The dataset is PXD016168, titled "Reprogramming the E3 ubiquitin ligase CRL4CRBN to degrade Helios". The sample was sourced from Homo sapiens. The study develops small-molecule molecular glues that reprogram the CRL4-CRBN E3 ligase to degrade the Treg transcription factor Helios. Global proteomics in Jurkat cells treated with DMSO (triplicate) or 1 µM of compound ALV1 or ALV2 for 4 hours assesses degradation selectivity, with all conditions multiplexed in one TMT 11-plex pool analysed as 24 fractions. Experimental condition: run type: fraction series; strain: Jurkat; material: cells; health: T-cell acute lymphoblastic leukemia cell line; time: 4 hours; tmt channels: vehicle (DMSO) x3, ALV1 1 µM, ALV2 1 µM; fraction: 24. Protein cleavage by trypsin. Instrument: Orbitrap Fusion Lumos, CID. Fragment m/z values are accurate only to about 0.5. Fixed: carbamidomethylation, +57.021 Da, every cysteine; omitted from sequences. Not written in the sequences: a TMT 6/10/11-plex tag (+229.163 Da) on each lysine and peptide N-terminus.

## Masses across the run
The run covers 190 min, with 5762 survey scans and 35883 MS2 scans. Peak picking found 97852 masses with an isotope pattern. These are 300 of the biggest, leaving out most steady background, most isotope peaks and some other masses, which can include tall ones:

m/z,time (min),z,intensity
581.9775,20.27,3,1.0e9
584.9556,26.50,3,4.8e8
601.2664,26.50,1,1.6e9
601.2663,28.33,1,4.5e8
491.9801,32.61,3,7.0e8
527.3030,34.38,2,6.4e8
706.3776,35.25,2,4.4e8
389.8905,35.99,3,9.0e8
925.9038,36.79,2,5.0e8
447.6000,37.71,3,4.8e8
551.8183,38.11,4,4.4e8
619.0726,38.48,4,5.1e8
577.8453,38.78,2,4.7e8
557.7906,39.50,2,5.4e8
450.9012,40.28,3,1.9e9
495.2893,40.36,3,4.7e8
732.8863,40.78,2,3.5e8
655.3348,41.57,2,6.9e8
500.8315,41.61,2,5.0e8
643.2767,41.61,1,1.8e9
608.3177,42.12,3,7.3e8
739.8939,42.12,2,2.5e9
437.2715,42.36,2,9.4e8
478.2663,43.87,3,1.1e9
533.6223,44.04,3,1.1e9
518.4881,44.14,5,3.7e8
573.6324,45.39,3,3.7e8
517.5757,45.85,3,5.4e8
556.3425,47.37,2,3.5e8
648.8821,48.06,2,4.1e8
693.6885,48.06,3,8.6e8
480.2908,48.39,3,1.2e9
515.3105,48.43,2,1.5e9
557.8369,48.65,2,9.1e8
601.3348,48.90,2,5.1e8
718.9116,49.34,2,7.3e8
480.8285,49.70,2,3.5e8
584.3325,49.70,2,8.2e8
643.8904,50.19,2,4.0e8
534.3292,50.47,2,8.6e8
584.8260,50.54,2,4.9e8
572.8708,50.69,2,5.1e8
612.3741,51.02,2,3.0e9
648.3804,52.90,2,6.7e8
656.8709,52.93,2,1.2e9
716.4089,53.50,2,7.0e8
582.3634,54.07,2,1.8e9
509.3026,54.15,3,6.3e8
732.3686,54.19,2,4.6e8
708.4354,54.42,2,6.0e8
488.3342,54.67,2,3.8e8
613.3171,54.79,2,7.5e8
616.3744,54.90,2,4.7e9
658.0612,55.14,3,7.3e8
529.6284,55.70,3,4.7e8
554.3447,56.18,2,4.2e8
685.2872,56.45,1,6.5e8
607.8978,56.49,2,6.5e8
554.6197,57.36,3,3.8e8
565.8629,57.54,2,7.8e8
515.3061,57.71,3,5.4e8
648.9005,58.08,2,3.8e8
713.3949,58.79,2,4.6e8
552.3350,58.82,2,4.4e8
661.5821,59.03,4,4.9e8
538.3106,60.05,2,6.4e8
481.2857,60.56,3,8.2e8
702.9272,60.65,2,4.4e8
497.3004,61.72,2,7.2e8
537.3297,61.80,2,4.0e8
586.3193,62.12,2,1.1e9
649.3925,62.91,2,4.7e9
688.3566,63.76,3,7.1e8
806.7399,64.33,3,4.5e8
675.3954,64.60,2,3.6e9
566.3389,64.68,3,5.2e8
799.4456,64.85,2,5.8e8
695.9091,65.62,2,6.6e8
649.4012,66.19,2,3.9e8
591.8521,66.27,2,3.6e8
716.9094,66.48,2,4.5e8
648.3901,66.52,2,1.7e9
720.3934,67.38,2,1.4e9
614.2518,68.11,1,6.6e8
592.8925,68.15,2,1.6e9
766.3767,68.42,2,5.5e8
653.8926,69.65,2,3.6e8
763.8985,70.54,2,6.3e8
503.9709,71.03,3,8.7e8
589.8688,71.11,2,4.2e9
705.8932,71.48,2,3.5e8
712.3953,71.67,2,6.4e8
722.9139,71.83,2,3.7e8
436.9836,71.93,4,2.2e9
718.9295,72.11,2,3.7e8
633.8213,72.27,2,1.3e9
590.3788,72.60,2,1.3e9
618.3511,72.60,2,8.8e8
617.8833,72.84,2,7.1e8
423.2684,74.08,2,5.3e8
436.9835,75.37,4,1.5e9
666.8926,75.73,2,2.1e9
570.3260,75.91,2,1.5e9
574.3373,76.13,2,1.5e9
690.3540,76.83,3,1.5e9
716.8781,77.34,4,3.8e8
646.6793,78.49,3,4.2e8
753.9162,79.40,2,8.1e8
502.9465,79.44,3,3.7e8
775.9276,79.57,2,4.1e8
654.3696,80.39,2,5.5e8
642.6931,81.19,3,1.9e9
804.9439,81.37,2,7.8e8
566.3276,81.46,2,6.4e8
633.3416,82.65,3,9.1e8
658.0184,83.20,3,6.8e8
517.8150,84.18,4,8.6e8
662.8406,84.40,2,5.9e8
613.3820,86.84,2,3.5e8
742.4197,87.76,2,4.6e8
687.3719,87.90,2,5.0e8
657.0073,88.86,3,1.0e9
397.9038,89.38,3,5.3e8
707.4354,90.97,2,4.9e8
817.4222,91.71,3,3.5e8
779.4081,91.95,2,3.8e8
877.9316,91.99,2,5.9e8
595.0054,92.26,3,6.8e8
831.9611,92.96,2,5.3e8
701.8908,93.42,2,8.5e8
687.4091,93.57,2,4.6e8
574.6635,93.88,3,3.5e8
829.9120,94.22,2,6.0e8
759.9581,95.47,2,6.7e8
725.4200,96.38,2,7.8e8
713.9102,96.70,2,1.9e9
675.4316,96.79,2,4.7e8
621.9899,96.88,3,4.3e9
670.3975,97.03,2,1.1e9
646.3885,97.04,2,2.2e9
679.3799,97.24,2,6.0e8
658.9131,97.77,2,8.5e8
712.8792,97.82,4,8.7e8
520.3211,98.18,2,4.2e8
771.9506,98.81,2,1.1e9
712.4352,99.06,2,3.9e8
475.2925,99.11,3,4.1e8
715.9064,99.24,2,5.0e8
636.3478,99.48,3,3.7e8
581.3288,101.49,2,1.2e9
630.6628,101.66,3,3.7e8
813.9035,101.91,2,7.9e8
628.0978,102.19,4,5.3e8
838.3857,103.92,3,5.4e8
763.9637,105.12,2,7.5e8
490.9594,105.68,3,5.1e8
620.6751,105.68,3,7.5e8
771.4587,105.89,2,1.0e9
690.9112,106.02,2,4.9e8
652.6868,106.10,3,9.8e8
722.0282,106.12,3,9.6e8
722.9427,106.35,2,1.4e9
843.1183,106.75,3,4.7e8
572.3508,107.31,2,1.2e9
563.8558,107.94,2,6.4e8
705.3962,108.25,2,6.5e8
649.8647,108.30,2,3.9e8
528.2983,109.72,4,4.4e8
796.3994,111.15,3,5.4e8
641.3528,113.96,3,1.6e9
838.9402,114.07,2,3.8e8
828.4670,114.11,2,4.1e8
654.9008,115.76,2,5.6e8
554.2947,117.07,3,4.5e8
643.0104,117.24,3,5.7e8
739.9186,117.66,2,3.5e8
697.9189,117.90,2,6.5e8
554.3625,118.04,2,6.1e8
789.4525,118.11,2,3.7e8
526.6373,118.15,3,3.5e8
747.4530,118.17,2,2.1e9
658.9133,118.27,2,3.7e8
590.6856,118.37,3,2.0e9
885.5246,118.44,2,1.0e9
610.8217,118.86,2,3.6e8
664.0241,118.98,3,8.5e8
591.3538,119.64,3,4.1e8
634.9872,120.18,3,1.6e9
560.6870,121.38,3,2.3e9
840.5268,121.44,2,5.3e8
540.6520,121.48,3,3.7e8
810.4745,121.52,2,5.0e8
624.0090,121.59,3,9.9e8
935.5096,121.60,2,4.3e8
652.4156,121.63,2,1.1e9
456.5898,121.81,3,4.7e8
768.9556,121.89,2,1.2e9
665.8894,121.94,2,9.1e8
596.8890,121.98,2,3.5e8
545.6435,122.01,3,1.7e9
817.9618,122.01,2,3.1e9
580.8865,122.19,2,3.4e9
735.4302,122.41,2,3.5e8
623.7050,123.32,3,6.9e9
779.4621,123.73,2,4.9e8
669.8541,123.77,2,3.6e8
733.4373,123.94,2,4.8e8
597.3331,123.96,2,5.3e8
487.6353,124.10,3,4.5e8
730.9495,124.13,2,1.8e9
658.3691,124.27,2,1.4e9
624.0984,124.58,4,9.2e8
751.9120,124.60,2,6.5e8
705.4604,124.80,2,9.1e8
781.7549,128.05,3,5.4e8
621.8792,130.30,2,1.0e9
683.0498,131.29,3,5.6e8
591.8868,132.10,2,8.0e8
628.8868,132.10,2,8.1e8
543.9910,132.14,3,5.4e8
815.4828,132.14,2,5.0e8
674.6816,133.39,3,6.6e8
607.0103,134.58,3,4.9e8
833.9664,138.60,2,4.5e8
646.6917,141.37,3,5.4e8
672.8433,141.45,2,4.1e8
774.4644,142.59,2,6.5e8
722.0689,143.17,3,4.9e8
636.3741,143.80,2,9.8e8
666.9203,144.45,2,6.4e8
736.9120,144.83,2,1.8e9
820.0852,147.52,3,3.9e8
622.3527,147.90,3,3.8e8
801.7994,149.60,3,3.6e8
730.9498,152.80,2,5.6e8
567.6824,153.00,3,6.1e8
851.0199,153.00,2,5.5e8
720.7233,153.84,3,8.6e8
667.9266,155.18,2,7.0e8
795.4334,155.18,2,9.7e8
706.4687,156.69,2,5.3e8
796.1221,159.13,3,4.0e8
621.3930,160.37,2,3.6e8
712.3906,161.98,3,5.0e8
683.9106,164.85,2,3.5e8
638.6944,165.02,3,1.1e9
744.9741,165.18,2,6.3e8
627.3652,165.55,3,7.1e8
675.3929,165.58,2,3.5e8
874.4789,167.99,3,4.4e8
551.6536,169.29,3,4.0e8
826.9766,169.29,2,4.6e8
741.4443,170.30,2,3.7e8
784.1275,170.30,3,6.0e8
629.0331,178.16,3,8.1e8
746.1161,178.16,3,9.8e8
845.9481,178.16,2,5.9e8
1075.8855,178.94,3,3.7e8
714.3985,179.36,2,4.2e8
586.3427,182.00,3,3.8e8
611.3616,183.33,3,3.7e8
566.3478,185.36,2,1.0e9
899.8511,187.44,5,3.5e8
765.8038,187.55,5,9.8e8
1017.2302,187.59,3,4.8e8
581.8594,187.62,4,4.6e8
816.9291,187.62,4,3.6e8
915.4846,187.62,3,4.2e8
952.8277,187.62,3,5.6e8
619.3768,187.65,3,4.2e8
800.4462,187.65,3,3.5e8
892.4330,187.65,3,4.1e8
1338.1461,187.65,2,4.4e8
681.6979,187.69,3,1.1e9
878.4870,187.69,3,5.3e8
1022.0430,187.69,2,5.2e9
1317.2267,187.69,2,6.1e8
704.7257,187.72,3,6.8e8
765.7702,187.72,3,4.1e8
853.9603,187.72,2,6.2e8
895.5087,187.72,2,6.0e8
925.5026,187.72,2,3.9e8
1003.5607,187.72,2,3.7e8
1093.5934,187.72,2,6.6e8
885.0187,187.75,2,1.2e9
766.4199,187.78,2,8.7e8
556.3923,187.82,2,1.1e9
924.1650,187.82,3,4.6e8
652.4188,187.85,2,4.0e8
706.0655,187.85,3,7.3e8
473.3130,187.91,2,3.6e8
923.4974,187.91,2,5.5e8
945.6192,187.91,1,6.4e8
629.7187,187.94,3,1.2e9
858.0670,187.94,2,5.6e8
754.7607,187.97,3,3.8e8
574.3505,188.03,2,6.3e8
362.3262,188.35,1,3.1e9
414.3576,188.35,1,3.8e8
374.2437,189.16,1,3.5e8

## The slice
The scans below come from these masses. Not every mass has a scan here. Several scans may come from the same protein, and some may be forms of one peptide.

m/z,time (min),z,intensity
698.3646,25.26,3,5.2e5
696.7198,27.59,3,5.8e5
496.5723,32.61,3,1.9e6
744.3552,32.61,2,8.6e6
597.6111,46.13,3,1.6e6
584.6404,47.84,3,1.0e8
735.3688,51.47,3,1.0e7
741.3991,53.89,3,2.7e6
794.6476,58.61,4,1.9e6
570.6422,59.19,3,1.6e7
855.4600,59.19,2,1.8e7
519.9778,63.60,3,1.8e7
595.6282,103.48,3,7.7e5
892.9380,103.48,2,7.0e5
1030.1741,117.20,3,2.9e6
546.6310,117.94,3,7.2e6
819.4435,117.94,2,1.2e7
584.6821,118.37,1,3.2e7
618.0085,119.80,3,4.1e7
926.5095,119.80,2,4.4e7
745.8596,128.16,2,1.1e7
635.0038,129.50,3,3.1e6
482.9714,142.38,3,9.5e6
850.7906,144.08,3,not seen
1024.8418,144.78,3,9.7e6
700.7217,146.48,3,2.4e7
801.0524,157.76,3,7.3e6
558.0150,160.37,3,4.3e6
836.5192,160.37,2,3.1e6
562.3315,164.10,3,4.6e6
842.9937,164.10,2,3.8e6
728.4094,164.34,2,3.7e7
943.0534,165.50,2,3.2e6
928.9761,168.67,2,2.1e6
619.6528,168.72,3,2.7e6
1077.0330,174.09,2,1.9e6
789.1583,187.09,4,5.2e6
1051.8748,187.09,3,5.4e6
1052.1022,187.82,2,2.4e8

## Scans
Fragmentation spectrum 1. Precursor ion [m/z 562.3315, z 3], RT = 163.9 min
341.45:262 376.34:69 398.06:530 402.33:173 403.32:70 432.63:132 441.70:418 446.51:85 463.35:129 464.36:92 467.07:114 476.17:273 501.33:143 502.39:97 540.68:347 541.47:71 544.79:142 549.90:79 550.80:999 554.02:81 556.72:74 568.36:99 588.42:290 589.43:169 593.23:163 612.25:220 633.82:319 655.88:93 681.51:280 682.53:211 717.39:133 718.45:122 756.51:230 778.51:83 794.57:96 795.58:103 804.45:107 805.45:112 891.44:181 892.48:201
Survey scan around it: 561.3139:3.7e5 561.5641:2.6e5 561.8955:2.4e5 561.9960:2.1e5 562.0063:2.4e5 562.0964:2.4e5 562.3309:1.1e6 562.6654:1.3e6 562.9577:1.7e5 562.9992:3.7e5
Fragment annotation: [(402.33, "y3 +NLR"), (501.33, "y4 +V"), (588.42, "y5 +S"), (717.39, "y6 +E"), (804.45, "y7 +S"), (891.44, "y8 +S"), (446.51, "y8^2"), (568.36, "b3 +LPQ"), (681.51, "b4 +L"), (794.57, "b5 +L"), (398.06, "b5^2"), (441.70, "b6^2 +S"), (540.68, "b8-H2O^2"), (556.72, "precursor-H2O^3")]
Match: LPQLLSSESVNLR
Match confidence: 99%

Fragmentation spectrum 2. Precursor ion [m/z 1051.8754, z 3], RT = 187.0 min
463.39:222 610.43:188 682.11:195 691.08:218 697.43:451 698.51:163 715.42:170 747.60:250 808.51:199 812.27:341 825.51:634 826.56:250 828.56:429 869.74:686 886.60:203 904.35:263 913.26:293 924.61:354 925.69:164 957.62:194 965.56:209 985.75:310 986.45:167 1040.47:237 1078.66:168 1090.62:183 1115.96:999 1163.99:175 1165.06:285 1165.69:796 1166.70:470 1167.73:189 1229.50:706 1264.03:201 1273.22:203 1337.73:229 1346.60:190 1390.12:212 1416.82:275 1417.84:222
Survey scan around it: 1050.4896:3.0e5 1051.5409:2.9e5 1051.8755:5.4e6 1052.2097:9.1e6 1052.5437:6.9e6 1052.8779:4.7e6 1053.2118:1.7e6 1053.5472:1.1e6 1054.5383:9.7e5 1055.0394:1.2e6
Fragment annotation: [(463.39, "y2 +SK"), (610.43, "y3 +F"), (697.43, "y4 +S"), (825.51, "y5 +Q"), (924.61, "y6 +V"), (1166.70, "y8 +NQ"), (1416.82, "y10 +SY"), (1163.99, "y18^2"), (715.42, "b4"), (828.56, "b5 +L"), (965.56, "b6 +H"), (1078.66, "b7 +L"), (1165.69, "b8 +S"), (691.08, "b10^2 +SQ"), (747.60, "b11^2 +L"), (812.27, "b12^2 +E"), (869.74, "b13^2 +D"), (913.26, "b14^2 +S"), (1115.96, "b17^2 +YNQ"), (1165.06, "b18^2 +V"), (1229.50, "b19^2 +Q"), (1346.60, "b21^2 +SF"), (1390.12, "b22^2 +S"), (808.51, "y5-NH3"), (985.75, "b15-H2O^2"), (698.51, "y4 M+1"), (826.56, "y5 M+1"), (925.69, "y6 M+1"), (1167.73, "y8 M+1"), (1417.84, "y10 M+1")]
Match: DEQLLHLSSQLEDSYNQVQSFSK
Match confidence: 99%

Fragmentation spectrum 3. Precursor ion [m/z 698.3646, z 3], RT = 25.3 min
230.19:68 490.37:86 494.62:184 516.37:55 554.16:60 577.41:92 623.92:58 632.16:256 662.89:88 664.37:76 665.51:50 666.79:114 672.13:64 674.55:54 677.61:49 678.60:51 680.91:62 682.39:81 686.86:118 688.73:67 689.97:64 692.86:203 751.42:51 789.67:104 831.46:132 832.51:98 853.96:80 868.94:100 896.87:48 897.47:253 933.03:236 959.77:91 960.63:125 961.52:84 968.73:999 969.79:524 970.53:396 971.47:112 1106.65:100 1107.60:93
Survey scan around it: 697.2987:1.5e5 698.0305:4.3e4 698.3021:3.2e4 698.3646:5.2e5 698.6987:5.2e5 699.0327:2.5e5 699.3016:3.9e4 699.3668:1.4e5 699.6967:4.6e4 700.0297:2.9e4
Fragment annotation: [(490.37, "y3 +GGK"), (577.41, "y4 +S"), (664.37, "y5 +S"), (751.42, "y6 +S"), (1106.65, "y10"), (554.16, "y10^2"), (632.16, "y11^2 +R"), (789.67, "y13^2 +WE"), (896.87, "y15^2 +SQ"), (516.37, "b3 +ASQ"), (831.46, "b5 +WE"), (494.62, "b6^2 +R"), (672.13, "b10^2"), (970.53, "b6-NH3"), (662.89, "b10-H2O^2"), (971.47, "b6-NH3 M+1")]
Match: ASQWERPSGNSSSGGK
Match confidence: 99%

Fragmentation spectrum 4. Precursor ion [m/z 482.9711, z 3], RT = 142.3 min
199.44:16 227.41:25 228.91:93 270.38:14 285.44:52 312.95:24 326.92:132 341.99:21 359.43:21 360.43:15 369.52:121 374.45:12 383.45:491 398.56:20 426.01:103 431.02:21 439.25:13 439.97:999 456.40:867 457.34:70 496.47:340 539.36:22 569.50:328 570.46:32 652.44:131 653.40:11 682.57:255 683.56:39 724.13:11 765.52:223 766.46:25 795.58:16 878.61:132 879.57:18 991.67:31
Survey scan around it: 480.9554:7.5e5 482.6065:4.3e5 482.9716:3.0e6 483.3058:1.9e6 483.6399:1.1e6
Fragment annotation: [(359.43, "y3 +ALR"), (456.40, "y4 +P"), (228.91, "y4^2"), (569.50, "y5 +L"), (285.44, "y5^2"), (682.57, "y6 +L"), (341.99, "y6^2"), (795.58, "y7 +L"), (398.56, "y7^2"), (539.36, "b3 +HGD"), (652.44, "b4 +L"), (326.92, "b4^2"), (765.52, "b5 +L"), (383.45, "b5^2"), (878.61, "b6 +L"), (439.97, "b6^2"), (991.67, "b7 +L"), (496.47, "b7^2"), (431.02, "b6-H2O^2"), (457.34, "y4 M+1"), (570.46, "y5 M+1"), (653.40, "b4 M+1"), (683.56, "y6 M+1"), (766.46, "b5 M+1"), (879.57, "b6 M+1")]
Match: HGDLLLLPALR
Match confidence: 99%

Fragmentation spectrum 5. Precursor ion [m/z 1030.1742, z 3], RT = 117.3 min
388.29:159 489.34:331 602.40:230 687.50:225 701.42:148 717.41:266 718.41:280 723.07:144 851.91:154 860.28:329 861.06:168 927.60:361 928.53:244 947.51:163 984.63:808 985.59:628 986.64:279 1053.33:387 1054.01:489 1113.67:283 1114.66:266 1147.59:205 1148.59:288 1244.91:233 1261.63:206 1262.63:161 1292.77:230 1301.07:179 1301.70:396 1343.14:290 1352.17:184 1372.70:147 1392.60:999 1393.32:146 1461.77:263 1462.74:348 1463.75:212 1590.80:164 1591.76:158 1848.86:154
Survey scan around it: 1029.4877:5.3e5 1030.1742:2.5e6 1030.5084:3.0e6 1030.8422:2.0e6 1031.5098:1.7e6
Fragment annotation: [(388.29, "y3 +VNR"), (489.34, "y4 +T"), (602.40, "y5 +L"), (717.41, "y6 +D"), (927.60, "y8 +PL"), (984.63, "y9 +G"), (1113.67, "y10 +E"), (947.51, "b6"), (1147.59, "b8 +AE"), (1261.63, "b9 +N"), (1461.77, "b11 +SL"), (860.28, "b13^2 +QE"), (1053.33, "b16^2 +EQE"), (1301.07, "b21^2"), (687.50, "b4-H2O"), (928.53, "y8 M+1"), (985.59, "y9 M+1"), (1262.63, "b9 M+1")]
Match: SIQM[Oxidation]NQAENSLQEEQEGPLDLTVNR
Match confidence: 90%

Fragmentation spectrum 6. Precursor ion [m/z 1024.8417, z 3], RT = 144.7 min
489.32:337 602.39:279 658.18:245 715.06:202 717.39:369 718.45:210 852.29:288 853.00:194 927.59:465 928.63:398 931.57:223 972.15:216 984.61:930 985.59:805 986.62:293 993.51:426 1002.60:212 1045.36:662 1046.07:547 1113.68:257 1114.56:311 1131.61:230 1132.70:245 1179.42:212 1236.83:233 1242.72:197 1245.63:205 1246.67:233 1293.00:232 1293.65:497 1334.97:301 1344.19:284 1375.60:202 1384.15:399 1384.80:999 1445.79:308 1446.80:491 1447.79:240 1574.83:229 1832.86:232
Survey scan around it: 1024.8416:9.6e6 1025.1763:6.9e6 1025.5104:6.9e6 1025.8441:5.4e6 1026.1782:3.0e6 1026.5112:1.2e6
Compared with scan 5, the neutral mass is about 16.00 Da lighter. The peaks in common include that scan's y4, y5, y6, y8, y9 and y10. Moved by the same mass, divided by the ion's charge: scan 5's b6 to 931.57, b8 to 1131.61, b9 to 1245.63, b11 to 1445.79, b13^2 to 852.29.
Fragment annotation: [(489.32, "y4"), (602.39, "y5 +L"), (717.39, "y6 +D"), (927.59, "y8 +PL"), (984.61, "y9 +G"), (1113.68, "y10 +E"), (931.57, "b6"), (1002.60, "b7 +A"), (1131.61, "b8 +E"), (1245.63, "b9 +N"), (1445.79, "b11 +SL"), (852.29, "b13^2 +QE"), (1045.36, "b16^2 +EQE"), (1293.00, "b21^2"), (1114.56, "b8-NH3"), (718.45, "y6 M+1")]
Match: SIQMNQAENSLQEEQEGPLDLTVNR
Match confidence: 90%

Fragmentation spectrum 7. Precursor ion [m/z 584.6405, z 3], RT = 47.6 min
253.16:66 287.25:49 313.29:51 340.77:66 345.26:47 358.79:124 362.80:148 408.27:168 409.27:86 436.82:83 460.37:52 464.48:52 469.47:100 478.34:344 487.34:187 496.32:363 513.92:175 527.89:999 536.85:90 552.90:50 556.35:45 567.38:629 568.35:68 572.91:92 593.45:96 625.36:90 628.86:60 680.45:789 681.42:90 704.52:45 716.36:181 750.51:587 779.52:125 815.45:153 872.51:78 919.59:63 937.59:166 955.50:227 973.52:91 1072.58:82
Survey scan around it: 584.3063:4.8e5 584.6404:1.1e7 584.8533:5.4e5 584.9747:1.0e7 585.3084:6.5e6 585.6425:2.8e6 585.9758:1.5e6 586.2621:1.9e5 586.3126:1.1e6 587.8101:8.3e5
Fragment annotation: [(253.16, "y2 +PH"), (409.27, "y3 +R"), (496.32, "y4 +S"), (567.38, "y5 +A"), (680.45, "y6 +L"), (340.77, "y6^2"), (779.52, "y7 +V"), (937.59, "y9 +GT"), (469.47, "y9^2"), (313.29, "y9^3"), (704.52, "y13^2"), (345.26, "b1 +D"), (556.35, "b3 +PN"), (716.36, "b4 +C"), (358.79, "b4^2"), (815.45, "b5 +V"), (408.27, "b5^2"), (872.51, "b6 +G"), (436.82, "b6^2"), (973.52, "b7 +T"), (487.34, "b7^2"), (1072.58, "b8 +V"), (536.85, "b8^2"), (593.45, "b9^2 +L"), (628.86, "b10^2 +A"), (750.51, "b12^2 +SR"), (919.59, "y9-H2O"), (460.37, "y9-H2O^2"), (955.50, "b7-H2O"), (527.89, "b8-H2O^2"), (478.34, "b7-H2O^2 or y4-H2O"), (568.35, "y5 M+1"), (681.42, "y6 M+1")]
Match: DPNCVGTVLASRPH
Match confidence: 99%

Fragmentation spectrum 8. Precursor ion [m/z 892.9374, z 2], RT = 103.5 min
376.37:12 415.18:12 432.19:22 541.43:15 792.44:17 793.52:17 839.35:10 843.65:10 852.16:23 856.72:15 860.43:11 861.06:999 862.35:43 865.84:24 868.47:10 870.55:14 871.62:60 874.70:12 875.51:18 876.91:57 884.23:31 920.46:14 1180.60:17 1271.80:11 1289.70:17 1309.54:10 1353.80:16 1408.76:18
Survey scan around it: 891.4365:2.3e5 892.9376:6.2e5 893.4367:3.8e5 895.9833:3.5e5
Fragment annotation: [(432.19, "y3 +PCR"), (884.23, "precursor-H2O^2")]
Match: M[Oxidation]VEFLQCTVPCR
Match confidence: 90%

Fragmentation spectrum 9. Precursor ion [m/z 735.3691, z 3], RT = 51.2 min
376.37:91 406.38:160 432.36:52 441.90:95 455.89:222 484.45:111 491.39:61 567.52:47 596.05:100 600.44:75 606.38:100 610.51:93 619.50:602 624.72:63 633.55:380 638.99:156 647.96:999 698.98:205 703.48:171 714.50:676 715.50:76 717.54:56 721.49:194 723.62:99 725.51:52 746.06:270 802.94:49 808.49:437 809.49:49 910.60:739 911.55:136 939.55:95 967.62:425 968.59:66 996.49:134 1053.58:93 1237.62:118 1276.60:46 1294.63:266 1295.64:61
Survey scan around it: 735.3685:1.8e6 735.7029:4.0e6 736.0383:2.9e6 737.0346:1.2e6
Fragment annotation: [(376.37, "y1 +K"), (491.39, "y2 +D"), (606.38, "y3 +D"), (721.49, "y4 +D"), (808.49, "y5 +S"), (939.55, "y6 +M"), (996.49, "y7 +G"), (1053.58, "y8 +G"), (1237.62, "y10 +PS"), (619.50, "y10^2"), (1294.63, "y11 +G"), (647.96, "y11^2"), (746.06, "y13^2 +PV"), (802.94, "y14^2 +N"), (432.36, "b2 +TT"), (600.44, "b4 +PA"), (714.50, "b5 +N"), (406.38, "b6^2 +P"), (910.60, "b7 +V"), (455.89, "b7^2"), (967.62, "b8 +G"), (484.45, "b8^2"), (633.55, "b12^2"), (698.98, "b13^2 +M"), (703.48, "y4-H2O"), (610.51, "y10-H2O^2"), (1276.60, "y11-H2O"), (638.99, "y11-H2O^2"), (567.52, "b10-H2O^2"), (596.05, "b11-H2O^2"), (715.50, "b5 M+1"), (809.49, "y5 M+1"), (911.55, "b7 M+1"), (968.59, "b8 M+1"), (1295.64, "y11 M+1")]
Match: TTPANPVGPSGGMSDDDK
Match confidence: 99%

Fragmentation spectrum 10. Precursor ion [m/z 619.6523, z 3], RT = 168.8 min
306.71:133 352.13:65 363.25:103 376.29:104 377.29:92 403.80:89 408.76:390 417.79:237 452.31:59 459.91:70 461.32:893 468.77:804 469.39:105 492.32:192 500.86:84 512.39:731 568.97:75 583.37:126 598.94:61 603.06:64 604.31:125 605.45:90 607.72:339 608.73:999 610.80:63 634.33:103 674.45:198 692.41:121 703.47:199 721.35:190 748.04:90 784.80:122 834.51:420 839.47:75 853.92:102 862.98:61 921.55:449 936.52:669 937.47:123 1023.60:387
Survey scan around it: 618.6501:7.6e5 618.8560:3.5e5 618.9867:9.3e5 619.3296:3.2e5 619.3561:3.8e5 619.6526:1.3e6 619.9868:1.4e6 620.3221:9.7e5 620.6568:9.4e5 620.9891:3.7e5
Fragment annotation: [(363.25, "y3 +STR"), (492.32, "y4 +E"), (692.41, "y6 +SI"), (839.47, "y7 +F"), (936.52, "y8 +P"), (468.77, "y8^2"), (1023.60, "y9 +S"), (512.39, "y9^2"), (568.97, "y10^2 +I"), (634.33, "b3 +FPC"), (721.35, "b4 +S"), (834.51, "b5 +I"), (417.79, "b5^2"), (921.55, "b6 +S"), (461.32, "b6^2"), (583.37, "b8^2 +PF"), (748.04, "b11^2 +SIE"), (459.91, "y8-H2O^2"), (703.47, "b4-H2O"), (500.86, "b7-H2O^2"), (674.45, "b10-H2O^2 or y6-H2O"), (937.47, "y8 M+1")]
Match: FPCSISPFSIESTR
Match confidence: 99%

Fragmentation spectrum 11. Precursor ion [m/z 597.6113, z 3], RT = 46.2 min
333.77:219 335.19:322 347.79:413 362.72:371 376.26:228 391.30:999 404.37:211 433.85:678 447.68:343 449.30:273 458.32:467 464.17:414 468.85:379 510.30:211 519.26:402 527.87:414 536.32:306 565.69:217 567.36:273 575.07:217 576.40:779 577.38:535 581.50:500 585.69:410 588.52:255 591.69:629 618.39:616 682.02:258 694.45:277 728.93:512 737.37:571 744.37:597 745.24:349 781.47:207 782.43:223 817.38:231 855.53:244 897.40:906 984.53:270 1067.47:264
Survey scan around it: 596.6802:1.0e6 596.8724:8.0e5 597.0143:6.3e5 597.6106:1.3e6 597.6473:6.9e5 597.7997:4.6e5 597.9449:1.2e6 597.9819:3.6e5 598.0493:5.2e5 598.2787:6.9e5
Fragment annotation: [(335.19, "y2 +CR"), (464.17, "y3 +E"), (737.37, "y5 +CI"), (897.40, "y6 +C"), (449.30, "y6^2"), (1067.47, "y8 +GI"), (458.32, "b2 +LD"), (362.72, "b4^2 +HE"), (781.47, "b5 +G"), (391.30, "b5^2"), (447.68, "b6^2 +I"), (527.87, "b7^2 +C"), (728.93, "b10^2 +CIE"), (567.36, "a3"), (591.69, "precursor-H2O^3")]
Match: LDHEGICCIECR
Match confidence: 99%

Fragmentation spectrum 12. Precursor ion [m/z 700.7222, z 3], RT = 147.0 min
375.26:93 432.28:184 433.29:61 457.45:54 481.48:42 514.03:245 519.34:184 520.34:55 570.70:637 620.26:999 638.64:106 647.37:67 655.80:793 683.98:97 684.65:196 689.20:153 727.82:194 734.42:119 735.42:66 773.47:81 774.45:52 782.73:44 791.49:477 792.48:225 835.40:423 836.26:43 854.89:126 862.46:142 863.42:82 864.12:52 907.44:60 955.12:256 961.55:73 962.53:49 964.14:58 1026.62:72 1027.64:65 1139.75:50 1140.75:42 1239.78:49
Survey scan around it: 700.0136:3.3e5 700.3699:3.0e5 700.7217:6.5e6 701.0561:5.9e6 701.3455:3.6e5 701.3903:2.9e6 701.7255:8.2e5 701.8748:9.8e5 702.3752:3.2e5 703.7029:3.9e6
Fragment annotation: [(375.26, "y3 +SIR"), (432.28, "y4 +G"), (519.34, "y5 +S"), (647.37, "y6 +Q"), (734.42, "y7 +S"), (862.46, "y9 +AG"), (961.55, "y10 +V"), (481.48, "y10^2"), (1026.62, "b7"), (514.03, "b7^2"), (1139.75, "b8 +I"), (570.70, "b8^2"), (620.26, "b9^2 +V"), (655.80, "b10^2 +A"), (683.98, "b11^2 +G"), (727.82, "b12^2 +S"), (835.40, "b14^2 +QS"), (773.47, "y8-H2O"), (791.49, "y8 or b13^2"), (433.29, "y4 M+1"), (520.34, "y5 M+1"), (735.42, "y7 M+1"), (863.42, "y9 M+1"), (962.53, "y10 M+1"), (1140.75, "b8 M+1")]
Match: LNTPEELIVAGSQSGSIR
Match confidence: 99%

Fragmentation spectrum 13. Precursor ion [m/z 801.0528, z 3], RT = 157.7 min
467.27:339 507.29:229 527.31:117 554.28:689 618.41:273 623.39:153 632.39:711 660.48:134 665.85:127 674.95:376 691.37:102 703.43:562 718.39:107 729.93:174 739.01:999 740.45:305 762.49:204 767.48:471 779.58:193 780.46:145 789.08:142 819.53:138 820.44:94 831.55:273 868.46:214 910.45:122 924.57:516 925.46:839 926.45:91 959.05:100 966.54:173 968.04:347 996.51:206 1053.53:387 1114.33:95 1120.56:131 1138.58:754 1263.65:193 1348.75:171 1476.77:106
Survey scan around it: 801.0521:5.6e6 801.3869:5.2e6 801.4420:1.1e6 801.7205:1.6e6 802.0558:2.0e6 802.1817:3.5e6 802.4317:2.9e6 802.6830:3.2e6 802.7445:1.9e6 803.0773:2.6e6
Fragment annotation: [(467.27, "y3 +YER"), (554.28, "y4 +S"), (740.45, "y5 +W"), (868.46, "y7 +AG"), (925.46, "y8 +G"), (996.51, "y9 +A"), (1053.53, "y10 +G"), (527.31, "y10^2"), (1263.65, "y12 +PL"), (632.39, "y12^2"), (718.39, "y14^2 +GD"), (507.29, "b2 +NY"), (691.37, "b4 +PS"), (762.49, "b5 +A"), (819.53, "b6 +G"), (966.54, "b7 +F"), (1138.58, "b9 +GD"), (618.41, "b10^2 +P"), (1348.75, "b11 +L"), (674.95, "b11^2"), (703.43, "b12^2 +G"), (1476.77, "b13 +A"), (739.01, "b13^2"), (767.48, "b14^2 +G"), (831.55, "b16^2 +AG"), (924.57, "b17^2 +W"), (968.04, "b18^2 +S"), (1114.33, "b20^2 +YE"), (623.39, "y12-H2O^2"), (1120.56, "b9-H2O"), (665.85, "b11-H2O^2"), (729.93, "b13-H2O^2"), (959.05, "b18-H2O^2"), (926.45, "y8 M+1")]
Match: NYPSAGFGDPLGAGAGWSYER
Match confidence: 99%

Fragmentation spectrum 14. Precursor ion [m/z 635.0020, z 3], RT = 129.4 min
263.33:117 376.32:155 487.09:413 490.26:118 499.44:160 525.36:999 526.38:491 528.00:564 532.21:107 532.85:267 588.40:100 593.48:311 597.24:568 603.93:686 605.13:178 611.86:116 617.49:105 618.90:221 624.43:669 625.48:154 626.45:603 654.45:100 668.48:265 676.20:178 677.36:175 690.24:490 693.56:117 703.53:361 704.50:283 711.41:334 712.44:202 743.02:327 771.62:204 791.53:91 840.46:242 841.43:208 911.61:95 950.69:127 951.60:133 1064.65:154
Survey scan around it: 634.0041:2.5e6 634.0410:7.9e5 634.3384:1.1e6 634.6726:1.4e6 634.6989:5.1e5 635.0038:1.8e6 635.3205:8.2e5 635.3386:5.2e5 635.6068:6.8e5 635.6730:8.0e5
Fragment annotation: [(525.36, "y5"), (263.33, "y5^2"), (654.45, "y6 +E"), (711.41, "y7 +G"), (840.46, "y8 +E"), (703.53, "b4"), (532.21, "b7^2 +SCI"), (597.24, "b8^2 +E"), (690.24, "b10^2 +GE"), (712.44, "y7 M+1")]
Match: FQVVSCIEGEPGPVR
Match confidence: 99%

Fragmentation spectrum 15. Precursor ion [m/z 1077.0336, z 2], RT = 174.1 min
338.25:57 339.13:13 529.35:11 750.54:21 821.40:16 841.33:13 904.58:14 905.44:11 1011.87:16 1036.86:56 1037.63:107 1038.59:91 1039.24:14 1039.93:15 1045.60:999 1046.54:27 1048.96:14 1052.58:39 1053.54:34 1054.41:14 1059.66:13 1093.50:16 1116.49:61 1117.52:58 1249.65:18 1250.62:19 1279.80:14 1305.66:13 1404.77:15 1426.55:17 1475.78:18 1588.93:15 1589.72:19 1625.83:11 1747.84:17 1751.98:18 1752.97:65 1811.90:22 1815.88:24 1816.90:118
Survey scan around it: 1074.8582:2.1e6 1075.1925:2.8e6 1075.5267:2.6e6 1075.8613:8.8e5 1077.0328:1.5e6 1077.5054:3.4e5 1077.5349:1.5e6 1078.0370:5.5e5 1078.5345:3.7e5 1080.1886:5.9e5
Fragment annotation: [(338.25, "y2 +YR"), (750.54, "y6"), (1037.63, "y9 +GMV"), (529.35, "b3 +IGE"), (1116.49, "b8"), (1815.88, "b15")]
Match: IGENM[Oxidation]NPDGMVALLDYR
Match confidence: 75%

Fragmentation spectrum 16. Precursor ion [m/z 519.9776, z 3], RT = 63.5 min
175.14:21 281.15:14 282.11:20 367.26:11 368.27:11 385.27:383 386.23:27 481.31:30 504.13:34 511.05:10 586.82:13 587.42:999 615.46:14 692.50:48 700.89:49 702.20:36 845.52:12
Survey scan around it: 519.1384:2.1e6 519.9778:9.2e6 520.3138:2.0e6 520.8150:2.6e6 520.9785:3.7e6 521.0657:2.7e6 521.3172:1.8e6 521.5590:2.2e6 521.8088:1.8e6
Fragment annotation: [(175.14, "y1 +R"), (385.27, "y3 +PL"), (481.31, "b5^2"), (587.42, "b7^2 +PD"), (692.50, "b9^2 +PL"), (386.23, "y3 M+1")]
Match: VSMGKPDPLR
Match confidence: 90%

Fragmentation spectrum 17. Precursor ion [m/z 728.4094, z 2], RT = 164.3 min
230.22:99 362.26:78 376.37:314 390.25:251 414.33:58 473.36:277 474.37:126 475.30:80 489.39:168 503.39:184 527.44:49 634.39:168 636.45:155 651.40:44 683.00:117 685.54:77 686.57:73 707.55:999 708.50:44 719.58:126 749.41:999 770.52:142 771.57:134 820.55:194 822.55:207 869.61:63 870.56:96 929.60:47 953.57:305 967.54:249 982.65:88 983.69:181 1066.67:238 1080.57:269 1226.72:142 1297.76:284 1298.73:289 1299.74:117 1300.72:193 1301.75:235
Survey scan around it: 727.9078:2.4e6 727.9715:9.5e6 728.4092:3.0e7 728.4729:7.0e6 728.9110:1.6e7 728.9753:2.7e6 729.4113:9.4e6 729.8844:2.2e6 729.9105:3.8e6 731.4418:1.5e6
Fragment annotation: [(376.37, "y1 +K"), (489.39, "y2 +I"), (636.45, "y3 +F"), (707.55, "y4 +A"), (822.55, "y5 +D"), (953.57, "y6 +M"), (1066.67, "y7 +I"), (390.25, "b1 +C"), (503.39, "b2 +I"), (634.39, "b3 +M"), (749.41, "b4 +D"), (820.55, "b5 +A"), (967.54, "b6 +F"), (1080.57, "b7 +I"), (362.26, "a1"), (719.58, "precursor-H2O^2"), (708.50, "y4 M+1")]
Match: CIMDAFIK
Match confidence: 99%

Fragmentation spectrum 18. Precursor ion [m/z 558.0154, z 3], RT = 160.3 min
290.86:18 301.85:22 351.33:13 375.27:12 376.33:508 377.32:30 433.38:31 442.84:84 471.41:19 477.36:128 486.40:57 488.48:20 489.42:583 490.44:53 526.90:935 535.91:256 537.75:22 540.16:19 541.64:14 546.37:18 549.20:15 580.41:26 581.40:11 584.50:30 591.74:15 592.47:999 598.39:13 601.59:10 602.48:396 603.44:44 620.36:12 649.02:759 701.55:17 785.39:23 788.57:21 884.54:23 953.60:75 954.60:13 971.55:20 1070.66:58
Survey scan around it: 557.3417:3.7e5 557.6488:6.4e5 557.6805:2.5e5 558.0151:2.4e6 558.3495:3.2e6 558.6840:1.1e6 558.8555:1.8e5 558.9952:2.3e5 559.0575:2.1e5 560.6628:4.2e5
Fragment annotation: [(376.33, "y1 +K"), (489.42, "y2 +I"), (602.48, "y3 +I"), (301.85, "y3^2"), (701.55, "y4 +V"), (788.57, "y5 +S"), (785.39, "b5"), (884.54, "b6 +V"), (442.84, "b6^2"), (971.55, "b7 +S"), (486.40, "b7^2"), (1070.66, "b8 +V"), (535.91, "b8^2"), (592.47, "b9^2 +I"), (649.02, "b10^2 +I"), (584.50, "y3-H2O"), (953.60, "b7-H2O"), (477.36, "b7-H2O^2"), (526.90, "b8-H2O^2"), (377.32, "y1 M+1"), (490.44, "y2 M+1"), (603.44, "y3 M+1"), (954.60, "b7-H2O M+1")]
Match: EPITDVSVIIK
Match confidence: 99%

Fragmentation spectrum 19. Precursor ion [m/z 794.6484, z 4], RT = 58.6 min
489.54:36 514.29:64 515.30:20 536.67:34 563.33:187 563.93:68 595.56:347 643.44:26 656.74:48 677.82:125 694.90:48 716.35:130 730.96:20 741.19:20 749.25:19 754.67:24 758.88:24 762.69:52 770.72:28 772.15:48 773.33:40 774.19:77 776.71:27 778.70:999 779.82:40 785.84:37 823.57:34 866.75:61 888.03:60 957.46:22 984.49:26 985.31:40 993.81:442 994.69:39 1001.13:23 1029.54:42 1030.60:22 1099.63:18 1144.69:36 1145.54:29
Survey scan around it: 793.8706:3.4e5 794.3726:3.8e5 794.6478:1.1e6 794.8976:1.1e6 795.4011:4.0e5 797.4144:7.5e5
Fragment annotation: [(514.29, "y4"), (643.44, "y5 +E"), (1029.54, "y8 +QEE"), (993.81, "y17^2"), (563.33, "b3 +VSM[Oxidation]"), (595.56, "b7^2"), (778.70, "b10^2 +PLR"), (677.82, "b15^3"), (716.35, "b16^3 +D"), (1030.60, "y8 M+1")]
Match: VSM[Oxidation]GKPDPLRDSGTDDQEEEPLER as its M+1 isotope
Match confidence: 99%

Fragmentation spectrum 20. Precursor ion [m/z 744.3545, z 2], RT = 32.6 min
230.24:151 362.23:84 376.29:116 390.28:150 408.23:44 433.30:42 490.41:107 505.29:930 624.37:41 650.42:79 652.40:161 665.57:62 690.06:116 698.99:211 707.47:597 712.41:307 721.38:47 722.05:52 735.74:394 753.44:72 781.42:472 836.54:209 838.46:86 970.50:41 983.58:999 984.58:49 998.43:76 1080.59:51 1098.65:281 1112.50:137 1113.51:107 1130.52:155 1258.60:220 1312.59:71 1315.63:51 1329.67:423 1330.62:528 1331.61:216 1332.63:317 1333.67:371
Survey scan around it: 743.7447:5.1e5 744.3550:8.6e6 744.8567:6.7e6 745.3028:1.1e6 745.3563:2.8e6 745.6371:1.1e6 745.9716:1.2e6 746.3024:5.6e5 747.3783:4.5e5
Fragment annotation: [(376.29, "y1 +K"), (490.41, "y2 +N"), (650.42, "y3 +C"), (707.47, "y4 +G"), (836.54, "y5 +E"), (983.58, "y6 +F"), (1098.65, "y7 +D"), (390.28, "b1 +C"), (505.29, "b2 +D"), (652.40, "b3 +F"), (781.42, "b4 +E"), (838.46, "b5 +G"), (998.43, "b6 +C"), (1112.50, "b7 +N"), (1080.59, "y7-H2O"), (362.23, "a1"), (624.37, "a3"), (753.44, "a4"), (970.50, "a6"), (735.74, "precursor-H2O^2"), (984.58, "y6 M+1"), (1113.51, "b7 M+1")]
Match: CDFEGCNK
Match confidence: 99%

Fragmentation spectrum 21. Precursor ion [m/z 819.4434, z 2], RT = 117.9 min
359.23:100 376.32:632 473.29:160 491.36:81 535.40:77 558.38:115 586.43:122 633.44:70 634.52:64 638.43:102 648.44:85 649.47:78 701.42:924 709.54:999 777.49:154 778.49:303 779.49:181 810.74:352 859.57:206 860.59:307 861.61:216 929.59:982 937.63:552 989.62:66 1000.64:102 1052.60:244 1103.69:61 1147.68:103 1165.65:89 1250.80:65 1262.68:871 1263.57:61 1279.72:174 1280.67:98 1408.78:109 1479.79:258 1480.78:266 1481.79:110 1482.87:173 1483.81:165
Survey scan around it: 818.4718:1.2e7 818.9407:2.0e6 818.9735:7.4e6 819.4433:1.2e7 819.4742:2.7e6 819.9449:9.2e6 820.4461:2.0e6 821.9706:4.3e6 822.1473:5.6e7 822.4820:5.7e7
Fragment annotation: [(376.32, "y1 +K"), (491.36, "y2 +D"), (638.43, "y3 +F"), (709.54, "y4 +A"), (937.63, "y6 +ID"), (1052.60, "y7 +D"), (1165.65, "y8 +I"), (1279.72, "y9 +N"), (359.23, "b1 +E"), (473.29, "b2 +N"), (586.43, "b3 +I"), (701.42, "b4 +D"), (929.59, "b6 +ID"), (1000.64, "b7 +A"), (1147.68, "b8 +F"), (1262.68, "b9 +D"), (558.38, "a3"), (810.74, "precursor-H2O^2"), (1263.57, "b9 M+1"), (1280.67, "y9 M+1")]
Match: ENIDIDAFDK
Match confidence: 99%

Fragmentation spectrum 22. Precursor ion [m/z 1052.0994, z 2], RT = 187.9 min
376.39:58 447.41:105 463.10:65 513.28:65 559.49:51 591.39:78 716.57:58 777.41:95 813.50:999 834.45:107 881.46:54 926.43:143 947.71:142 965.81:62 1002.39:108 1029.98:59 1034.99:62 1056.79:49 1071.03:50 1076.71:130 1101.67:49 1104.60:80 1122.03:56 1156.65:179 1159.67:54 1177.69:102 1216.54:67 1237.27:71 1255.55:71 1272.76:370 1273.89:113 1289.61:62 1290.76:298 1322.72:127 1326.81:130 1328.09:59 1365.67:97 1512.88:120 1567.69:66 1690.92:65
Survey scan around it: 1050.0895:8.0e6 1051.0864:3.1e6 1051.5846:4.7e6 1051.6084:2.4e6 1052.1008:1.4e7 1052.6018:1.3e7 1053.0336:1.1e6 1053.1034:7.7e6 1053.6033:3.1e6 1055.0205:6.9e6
Fragment annotation: [(376.39, "y1 +K"), (447.41, "y2 +A"), (716.57, "y5 +GPD"), (813.50, "y6 +P"), (926.43, "y7 +I"), (1156.65, "y9 +ET"), (1326.81, "y11 +GL"), (1512.88, "y12 +W"), (591.39, "b3 +FTL"), (777.41, "b4 +W"), (834.45, "b5 +G"), (947.71, "b6 +L"), (1076.71, "b7 +E"), (1177.69, "b8 +T"), (1290.76, "b9 +I"), (1159.67, "b8-H2O"), (1272.76, "b9-H2O"), (1273.89, "b9-H2O M+1")]
Match: FTLWGLETIPGPDAK
Match confidence: 99%

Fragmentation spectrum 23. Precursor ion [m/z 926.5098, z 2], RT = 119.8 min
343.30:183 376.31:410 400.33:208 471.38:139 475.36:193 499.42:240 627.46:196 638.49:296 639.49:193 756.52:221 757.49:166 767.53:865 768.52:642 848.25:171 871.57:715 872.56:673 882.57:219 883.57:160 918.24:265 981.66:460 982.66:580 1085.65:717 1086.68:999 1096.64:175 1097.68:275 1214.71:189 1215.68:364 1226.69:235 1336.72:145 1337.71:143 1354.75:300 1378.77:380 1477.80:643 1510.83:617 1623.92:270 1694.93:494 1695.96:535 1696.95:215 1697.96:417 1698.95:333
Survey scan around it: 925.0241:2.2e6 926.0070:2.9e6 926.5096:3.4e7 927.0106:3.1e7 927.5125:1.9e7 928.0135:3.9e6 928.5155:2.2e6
Fragment annotation: [(376.31, "y1 +K"), (475.36, "y2 +V"), (638.49, "y3 +Y"), (767.53, "y4 +E"), (882.57, "y5 +D"), (981.66, "y6 +V"), (1096.64, "y7 +D"), (343.30, "b1 +L"), (400.33, "b2 +G"), (499.42, "b3 +V"), (627.46, "b4 +Q"), (756.52, "b5 +E"), (871.57, "b6 +D"), (1085.65, "b8 +VD"), (1214.71, "b9 +E"), (1336.72, "y9-NH3"), (471.38, "a3"), (1337.71, "y9-NH3 M+1")]
Match: LGVQEDVDEYVK
Match confidence: 99%

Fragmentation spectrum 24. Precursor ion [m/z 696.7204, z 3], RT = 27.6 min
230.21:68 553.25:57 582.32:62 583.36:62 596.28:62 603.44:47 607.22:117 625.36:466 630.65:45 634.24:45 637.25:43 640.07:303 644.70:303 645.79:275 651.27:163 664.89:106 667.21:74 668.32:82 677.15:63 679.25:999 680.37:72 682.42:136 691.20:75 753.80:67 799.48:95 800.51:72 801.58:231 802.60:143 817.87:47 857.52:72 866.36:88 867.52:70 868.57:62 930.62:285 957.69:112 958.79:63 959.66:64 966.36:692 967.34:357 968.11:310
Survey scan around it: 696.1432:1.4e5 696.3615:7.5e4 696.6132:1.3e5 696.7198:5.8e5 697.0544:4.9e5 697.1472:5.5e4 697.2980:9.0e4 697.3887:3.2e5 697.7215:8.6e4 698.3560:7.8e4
Fragment annotation: [(603.44, "y3 +LNK"), (801.58, "y5 +PT"), (957.69, "y6 +R"), (753.80, "y12^2"), (799.48, "b5"), (644.70, "b10^2"), (802.60, "y5 M+1"), (958.79, "y6 M+1")]
Match: PQQSESSASRPTLNK
Match confidence: 65%

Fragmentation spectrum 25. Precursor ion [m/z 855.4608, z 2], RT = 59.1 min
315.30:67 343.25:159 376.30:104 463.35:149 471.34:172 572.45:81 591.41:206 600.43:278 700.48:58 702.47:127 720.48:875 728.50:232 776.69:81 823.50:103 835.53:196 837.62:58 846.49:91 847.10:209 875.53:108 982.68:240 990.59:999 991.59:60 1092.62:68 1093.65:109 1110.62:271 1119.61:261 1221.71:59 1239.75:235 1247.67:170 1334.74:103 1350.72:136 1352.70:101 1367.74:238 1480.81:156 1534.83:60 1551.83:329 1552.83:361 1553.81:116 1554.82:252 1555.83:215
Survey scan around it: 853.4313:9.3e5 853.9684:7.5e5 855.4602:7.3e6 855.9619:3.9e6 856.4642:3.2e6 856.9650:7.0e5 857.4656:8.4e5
Fragment annotation: [(376.30, "y1 +K"), (463.35, "y2 +S"), (591.41, "y3 +Q"), (720.48, "y4 +E"), (835.53, "y5 +D"), (982.68, "y6 +F"), (1110.62, "y7 +Q"), (1239.75, "y8 +E"), (1367.74, "y9 +Q"), (343.25, "b1 +L"), (471.34, "b2 +Q"), (600.43, "b3 +E"), (728.50, "b4 +Q"), (875.53, "b5 +F"), (990.59, "b6 +D"), (1119.61, "b7 +E"), (1247.67, "b8 +Q"), (1334.74, "b9 +S"), (702.47, "y4-H2O"), (1092.62, "y7-H2O"), (1093.65, "y7-NH3"), (1221.71, "y8-H2O"), (1350.72, "y9-NH3"), (315.30, "a1"), (572.45, "a3"), (700.48, "a4"), (846.49, "precursor-H2O^2"), (991.59, "b6 M+1")]
Match: LQEQFDEQSK
Match confidence: 99%

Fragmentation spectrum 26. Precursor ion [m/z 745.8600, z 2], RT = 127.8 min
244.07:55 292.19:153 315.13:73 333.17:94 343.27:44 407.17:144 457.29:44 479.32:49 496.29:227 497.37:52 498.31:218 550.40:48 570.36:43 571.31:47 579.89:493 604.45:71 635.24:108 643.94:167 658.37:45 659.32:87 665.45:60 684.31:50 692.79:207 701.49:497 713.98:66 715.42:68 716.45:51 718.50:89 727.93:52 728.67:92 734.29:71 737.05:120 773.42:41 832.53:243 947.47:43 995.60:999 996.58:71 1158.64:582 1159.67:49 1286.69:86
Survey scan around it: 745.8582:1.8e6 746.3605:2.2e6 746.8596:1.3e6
Fragment annotation: [(333.17, "y3 +QDA"), (496.29, "y4 +Y"), (659.32, "y5 +Y"), (773.42, "y6 +N"), (343.27, "b1 +I"), (457.29, "b2 +N"), (604.45, "b3 +F"), (718.50, "b4 +N"), (832.53, "b5 +N"), (995.60, "b6 +Y"), (1158.64, "b7 +Y"), (1286.69, "b8 +Q"), (315.13, "y3-H2O"), (479.32, "y4-NH3"), (701.49, "b4-NH3"), (737.05, "precursor-H2O^2"), (497.37, "y4 M+1"), (996.58, "b6 M+1"), (1159.67, "b7 M+1")]
Match: INFNNYYQDA
Match confidence: 99%

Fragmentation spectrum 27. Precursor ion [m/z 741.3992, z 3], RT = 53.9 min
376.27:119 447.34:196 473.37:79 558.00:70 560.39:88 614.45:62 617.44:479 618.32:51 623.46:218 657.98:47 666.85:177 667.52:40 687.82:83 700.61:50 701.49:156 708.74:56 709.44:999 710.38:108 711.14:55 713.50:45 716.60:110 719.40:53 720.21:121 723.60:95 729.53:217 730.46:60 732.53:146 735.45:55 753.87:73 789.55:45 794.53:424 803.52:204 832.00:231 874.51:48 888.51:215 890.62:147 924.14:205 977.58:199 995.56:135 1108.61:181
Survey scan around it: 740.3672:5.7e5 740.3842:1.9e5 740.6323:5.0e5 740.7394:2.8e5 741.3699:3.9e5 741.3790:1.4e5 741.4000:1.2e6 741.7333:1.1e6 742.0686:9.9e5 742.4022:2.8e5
Fragment annotation: [(376.27, "y1 +K"), (447.34, "y2 +A"), (560.39, "y3 +L"), (617.44, "y4 +G"), (716.60, "y5 +V"), (803.52, "y6 +S"), (890.62, "y7 +S"), (977.58, "y8 +S"), (558.00, "y9^2 +H"), (729.53, "y12^2 +TEL"), (995.56, "b7"), (1108.61, "b8 +L"), (623.46, "b9^2 +H"), (666.85, "b10^2 +S"), (753.87, "b12^2 +SS"), (832.00, "b14^2 +VG"), (888.51, "b15^2 +L"), (924.14, "b16^2 +A"), (657.98, "b10-H2O^2"), (701.49, "b11-H2O^2"), (794.53, "b13-H2O^2"), (735.45, "precursor-H2O^3"), (618.32, "y4 M+1")]
Match: YNNGSTELHSSSVGLAK
Match confidence: 99%

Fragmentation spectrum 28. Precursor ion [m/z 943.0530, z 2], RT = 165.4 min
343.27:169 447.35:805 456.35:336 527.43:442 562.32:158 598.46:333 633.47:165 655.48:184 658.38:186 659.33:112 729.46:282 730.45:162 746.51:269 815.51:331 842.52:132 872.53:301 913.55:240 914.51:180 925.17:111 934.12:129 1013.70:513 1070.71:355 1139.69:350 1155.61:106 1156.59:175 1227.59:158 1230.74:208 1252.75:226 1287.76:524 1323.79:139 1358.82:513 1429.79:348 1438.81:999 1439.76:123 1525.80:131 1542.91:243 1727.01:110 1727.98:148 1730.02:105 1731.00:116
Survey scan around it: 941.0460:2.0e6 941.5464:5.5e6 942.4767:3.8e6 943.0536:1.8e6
Fragment annotation: [(447.35, "y2 +AK"), (562.32, "y3 +D"), (633.47, "y4 +A"), (746.51, "y5 +L"), (1013.70, "y8 +PGL"), (1070.71, "y9 +G"), (1230.74, "y10 +C"), (1287.76, "y11 +G"), (1358.82, "y12 +A"), (1429.79, "y13 +A"), (1542.91, "y14 +L"), (343.27, "b1 +L"), (456.35, "b2 +L"), (527.43, "b3 +A"), (598.46, "b4 +A"), (655.48, "b5 +G"), (815.51, "b6 +C"), (872.53, "b7 +G"), (1139.69, "b10 +PGL"), (1252.75, "b11 +L"), (1323.79, "b12 +A"), (1438.81, "b13 +D"), (729.46, "y5-NH3"), (842.52, "y6-NH3"), (1525.80, "y14-NH3"), (934.12, "precursor-H2O^2"), (730.45, "y5-NH3 M+1"), (1439.76, "b13 M+1")]
Match: LLAAGCGPGLLADAK
Match confidence: 99%

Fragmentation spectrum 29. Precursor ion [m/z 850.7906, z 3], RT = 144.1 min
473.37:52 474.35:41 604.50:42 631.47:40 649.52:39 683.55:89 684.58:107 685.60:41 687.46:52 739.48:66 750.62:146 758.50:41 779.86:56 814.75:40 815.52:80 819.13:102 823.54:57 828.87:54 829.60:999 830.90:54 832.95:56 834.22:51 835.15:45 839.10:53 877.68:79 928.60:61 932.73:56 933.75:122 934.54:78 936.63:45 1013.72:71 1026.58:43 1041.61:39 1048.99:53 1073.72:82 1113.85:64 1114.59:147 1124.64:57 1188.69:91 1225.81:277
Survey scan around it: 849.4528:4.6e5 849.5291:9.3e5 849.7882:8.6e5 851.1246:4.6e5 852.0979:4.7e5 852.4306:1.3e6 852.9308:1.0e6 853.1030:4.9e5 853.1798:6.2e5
Fragment annotation: [(1013.72, "y10"), (1225.81, "y12 +PD"), (932.73, "y18^2"), (687.46, "b4"), (758.50, "b5 +A"), (928.60, "b7 +VA"), (1041.61, "b8 +L"), (829.60, "a6"), (1188.69, "b9 or b21^2")]
Match: NDLDAVALM[Oxidation]HPDGSAVVVVLNR
Match confidence: 90%

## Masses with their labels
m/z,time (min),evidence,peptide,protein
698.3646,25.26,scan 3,ASQWERPSGNSSSGGK,PIN1
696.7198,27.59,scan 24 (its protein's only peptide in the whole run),PQQSESSASRPTLNK (uncertain),"HEATR6, if the peptide is right (rests on one peptide)"
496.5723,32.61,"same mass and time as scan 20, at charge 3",CDFEGCNK,KLF12
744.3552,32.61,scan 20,CDFEGCNK,KLF12
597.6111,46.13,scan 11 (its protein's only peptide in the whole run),LDHEGICCIECR,CNMD (rests on one peptide)
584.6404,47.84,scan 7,DPNCVGTVLASRPH,DAZAP1
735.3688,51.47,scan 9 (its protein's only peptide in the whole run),TTPANPVGPSGGMSDDDK,COG2 (rests on one peptide)
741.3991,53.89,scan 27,YNNGSTELHSSSVGLAK,PHKB
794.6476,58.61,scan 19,VSM[Oxidation]GKPDPLRDSGTDDQEEEPLER as its M+1 isotope,RNASEH2C
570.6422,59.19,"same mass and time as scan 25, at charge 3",LQEQFDEQSK,GOLGB1
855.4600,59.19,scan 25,LQEQFDEQSK,GOLGB1
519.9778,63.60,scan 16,VSMGKPDPLR,RNASEH2C
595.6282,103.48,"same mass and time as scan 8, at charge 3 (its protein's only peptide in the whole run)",M[Oxidation]VEFLQCTVPCR,NMD3 (rests on one peptide)
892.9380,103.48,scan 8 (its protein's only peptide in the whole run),M[Oxidation]VEFLQCTVPCR,NMD3 (rests on one peptide)
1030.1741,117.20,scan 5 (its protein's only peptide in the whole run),SIQM[Oxidation]NQAENSLQEEQEGPLDLTVNR,LCORL (rests on one peptide)
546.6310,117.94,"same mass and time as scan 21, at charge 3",ENIDIDAFDK,DENND4A
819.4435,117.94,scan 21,ENIDIDAFDK,DENND4A
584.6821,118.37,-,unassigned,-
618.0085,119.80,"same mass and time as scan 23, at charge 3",LGVQEDVDEYVK,RCN2
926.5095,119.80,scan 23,LGVQEDVDEYVK,RCN2
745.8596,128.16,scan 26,INFNNYYQDA,TUBGCP6
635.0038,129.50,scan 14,FQVVSCIEGEPGPVR,KATNB1
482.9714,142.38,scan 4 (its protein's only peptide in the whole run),HGDLLLLPALR,B3GALT6 (rests on one peptide)
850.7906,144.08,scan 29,NDLDAVALM[Oxidation]HPDGSAVVVVLNR,GBA1
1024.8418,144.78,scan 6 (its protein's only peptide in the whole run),SIQMNQAENSLQEEQEGPLDLTVNR,LCORL (rests on one peptide)
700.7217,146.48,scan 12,LNTPEELIVAGSQSGSIR,KATNB1
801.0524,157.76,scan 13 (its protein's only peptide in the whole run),NYPSAGFGDPLGAGAGWSYER,PRR12 (rests on one peptide)
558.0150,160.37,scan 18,EPITDVSVIIK,DENND4A
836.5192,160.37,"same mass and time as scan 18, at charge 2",EPITDVSVIIK,DENND4A
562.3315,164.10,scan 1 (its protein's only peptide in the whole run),LPQLLSSESVNLR,IFRD2 (rests on one peptide)
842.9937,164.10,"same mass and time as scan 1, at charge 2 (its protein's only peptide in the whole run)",LPQLLSSESVNLR,IFRD2 (rests on one peptide)
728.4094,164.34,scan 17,CIMDAFIK,VPS35L
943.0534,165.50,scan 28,LLAAGCGPGLLADAK,PHAF1
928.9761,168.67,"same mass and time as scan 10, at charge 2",FPCSISPFSIESTR,KLF12
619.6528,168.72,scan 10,FPCSISPFSIESTR,KLF12
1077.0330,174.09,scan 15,IGENM[Oxidation]NPDGMVALLDYR (uncertain),"TPT1, if the peptide is right"
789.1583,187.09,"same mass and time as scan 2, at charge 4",DEQLLHLSSQLEDSYNQVQSFSK,GOLGB1
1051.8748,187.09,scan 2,DEQLLHLSSQLEDSYNQVQSFSK,GOLGB1
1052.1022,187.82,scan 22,FTLWGLETIPGPDAK,RNASEH2C

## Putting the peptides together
- Scans 2 and 25: 2 peptides of Golgin subfamily B member 1 (GOLGB1, Q14789). These scans cover residues 1215-1224 and 2814-2836 of its 3259 residues.
- Scans 10 and 20: 2 peptides of Krueppel-like factor 12 (KLF12, Q9Y4X4). These scans cover residues 288-301 and 319-326 of its 402 residues.
- Scans 12 and 14: 2 peptides of Katanin p80 WD40 repeat-containing subunit B1 (KATNB1, Q9BVA0). These scans cover residues 71-88 and 221-235 of its 655 residues.
- Scans 16, 19 and 22: 3 peptides of Ribonuclease H2 subunit C (RNASEH2C, Q8TDP1). These scans cover residues 91-114 and 129-143 of its 164 residues.
- Scans 18 and 21: 2 peptides of C-myc promoter-binding protein (DENND4A, Q7Z401). These scans cover residues 43-53 and 1814-1823 of its 1863 residues.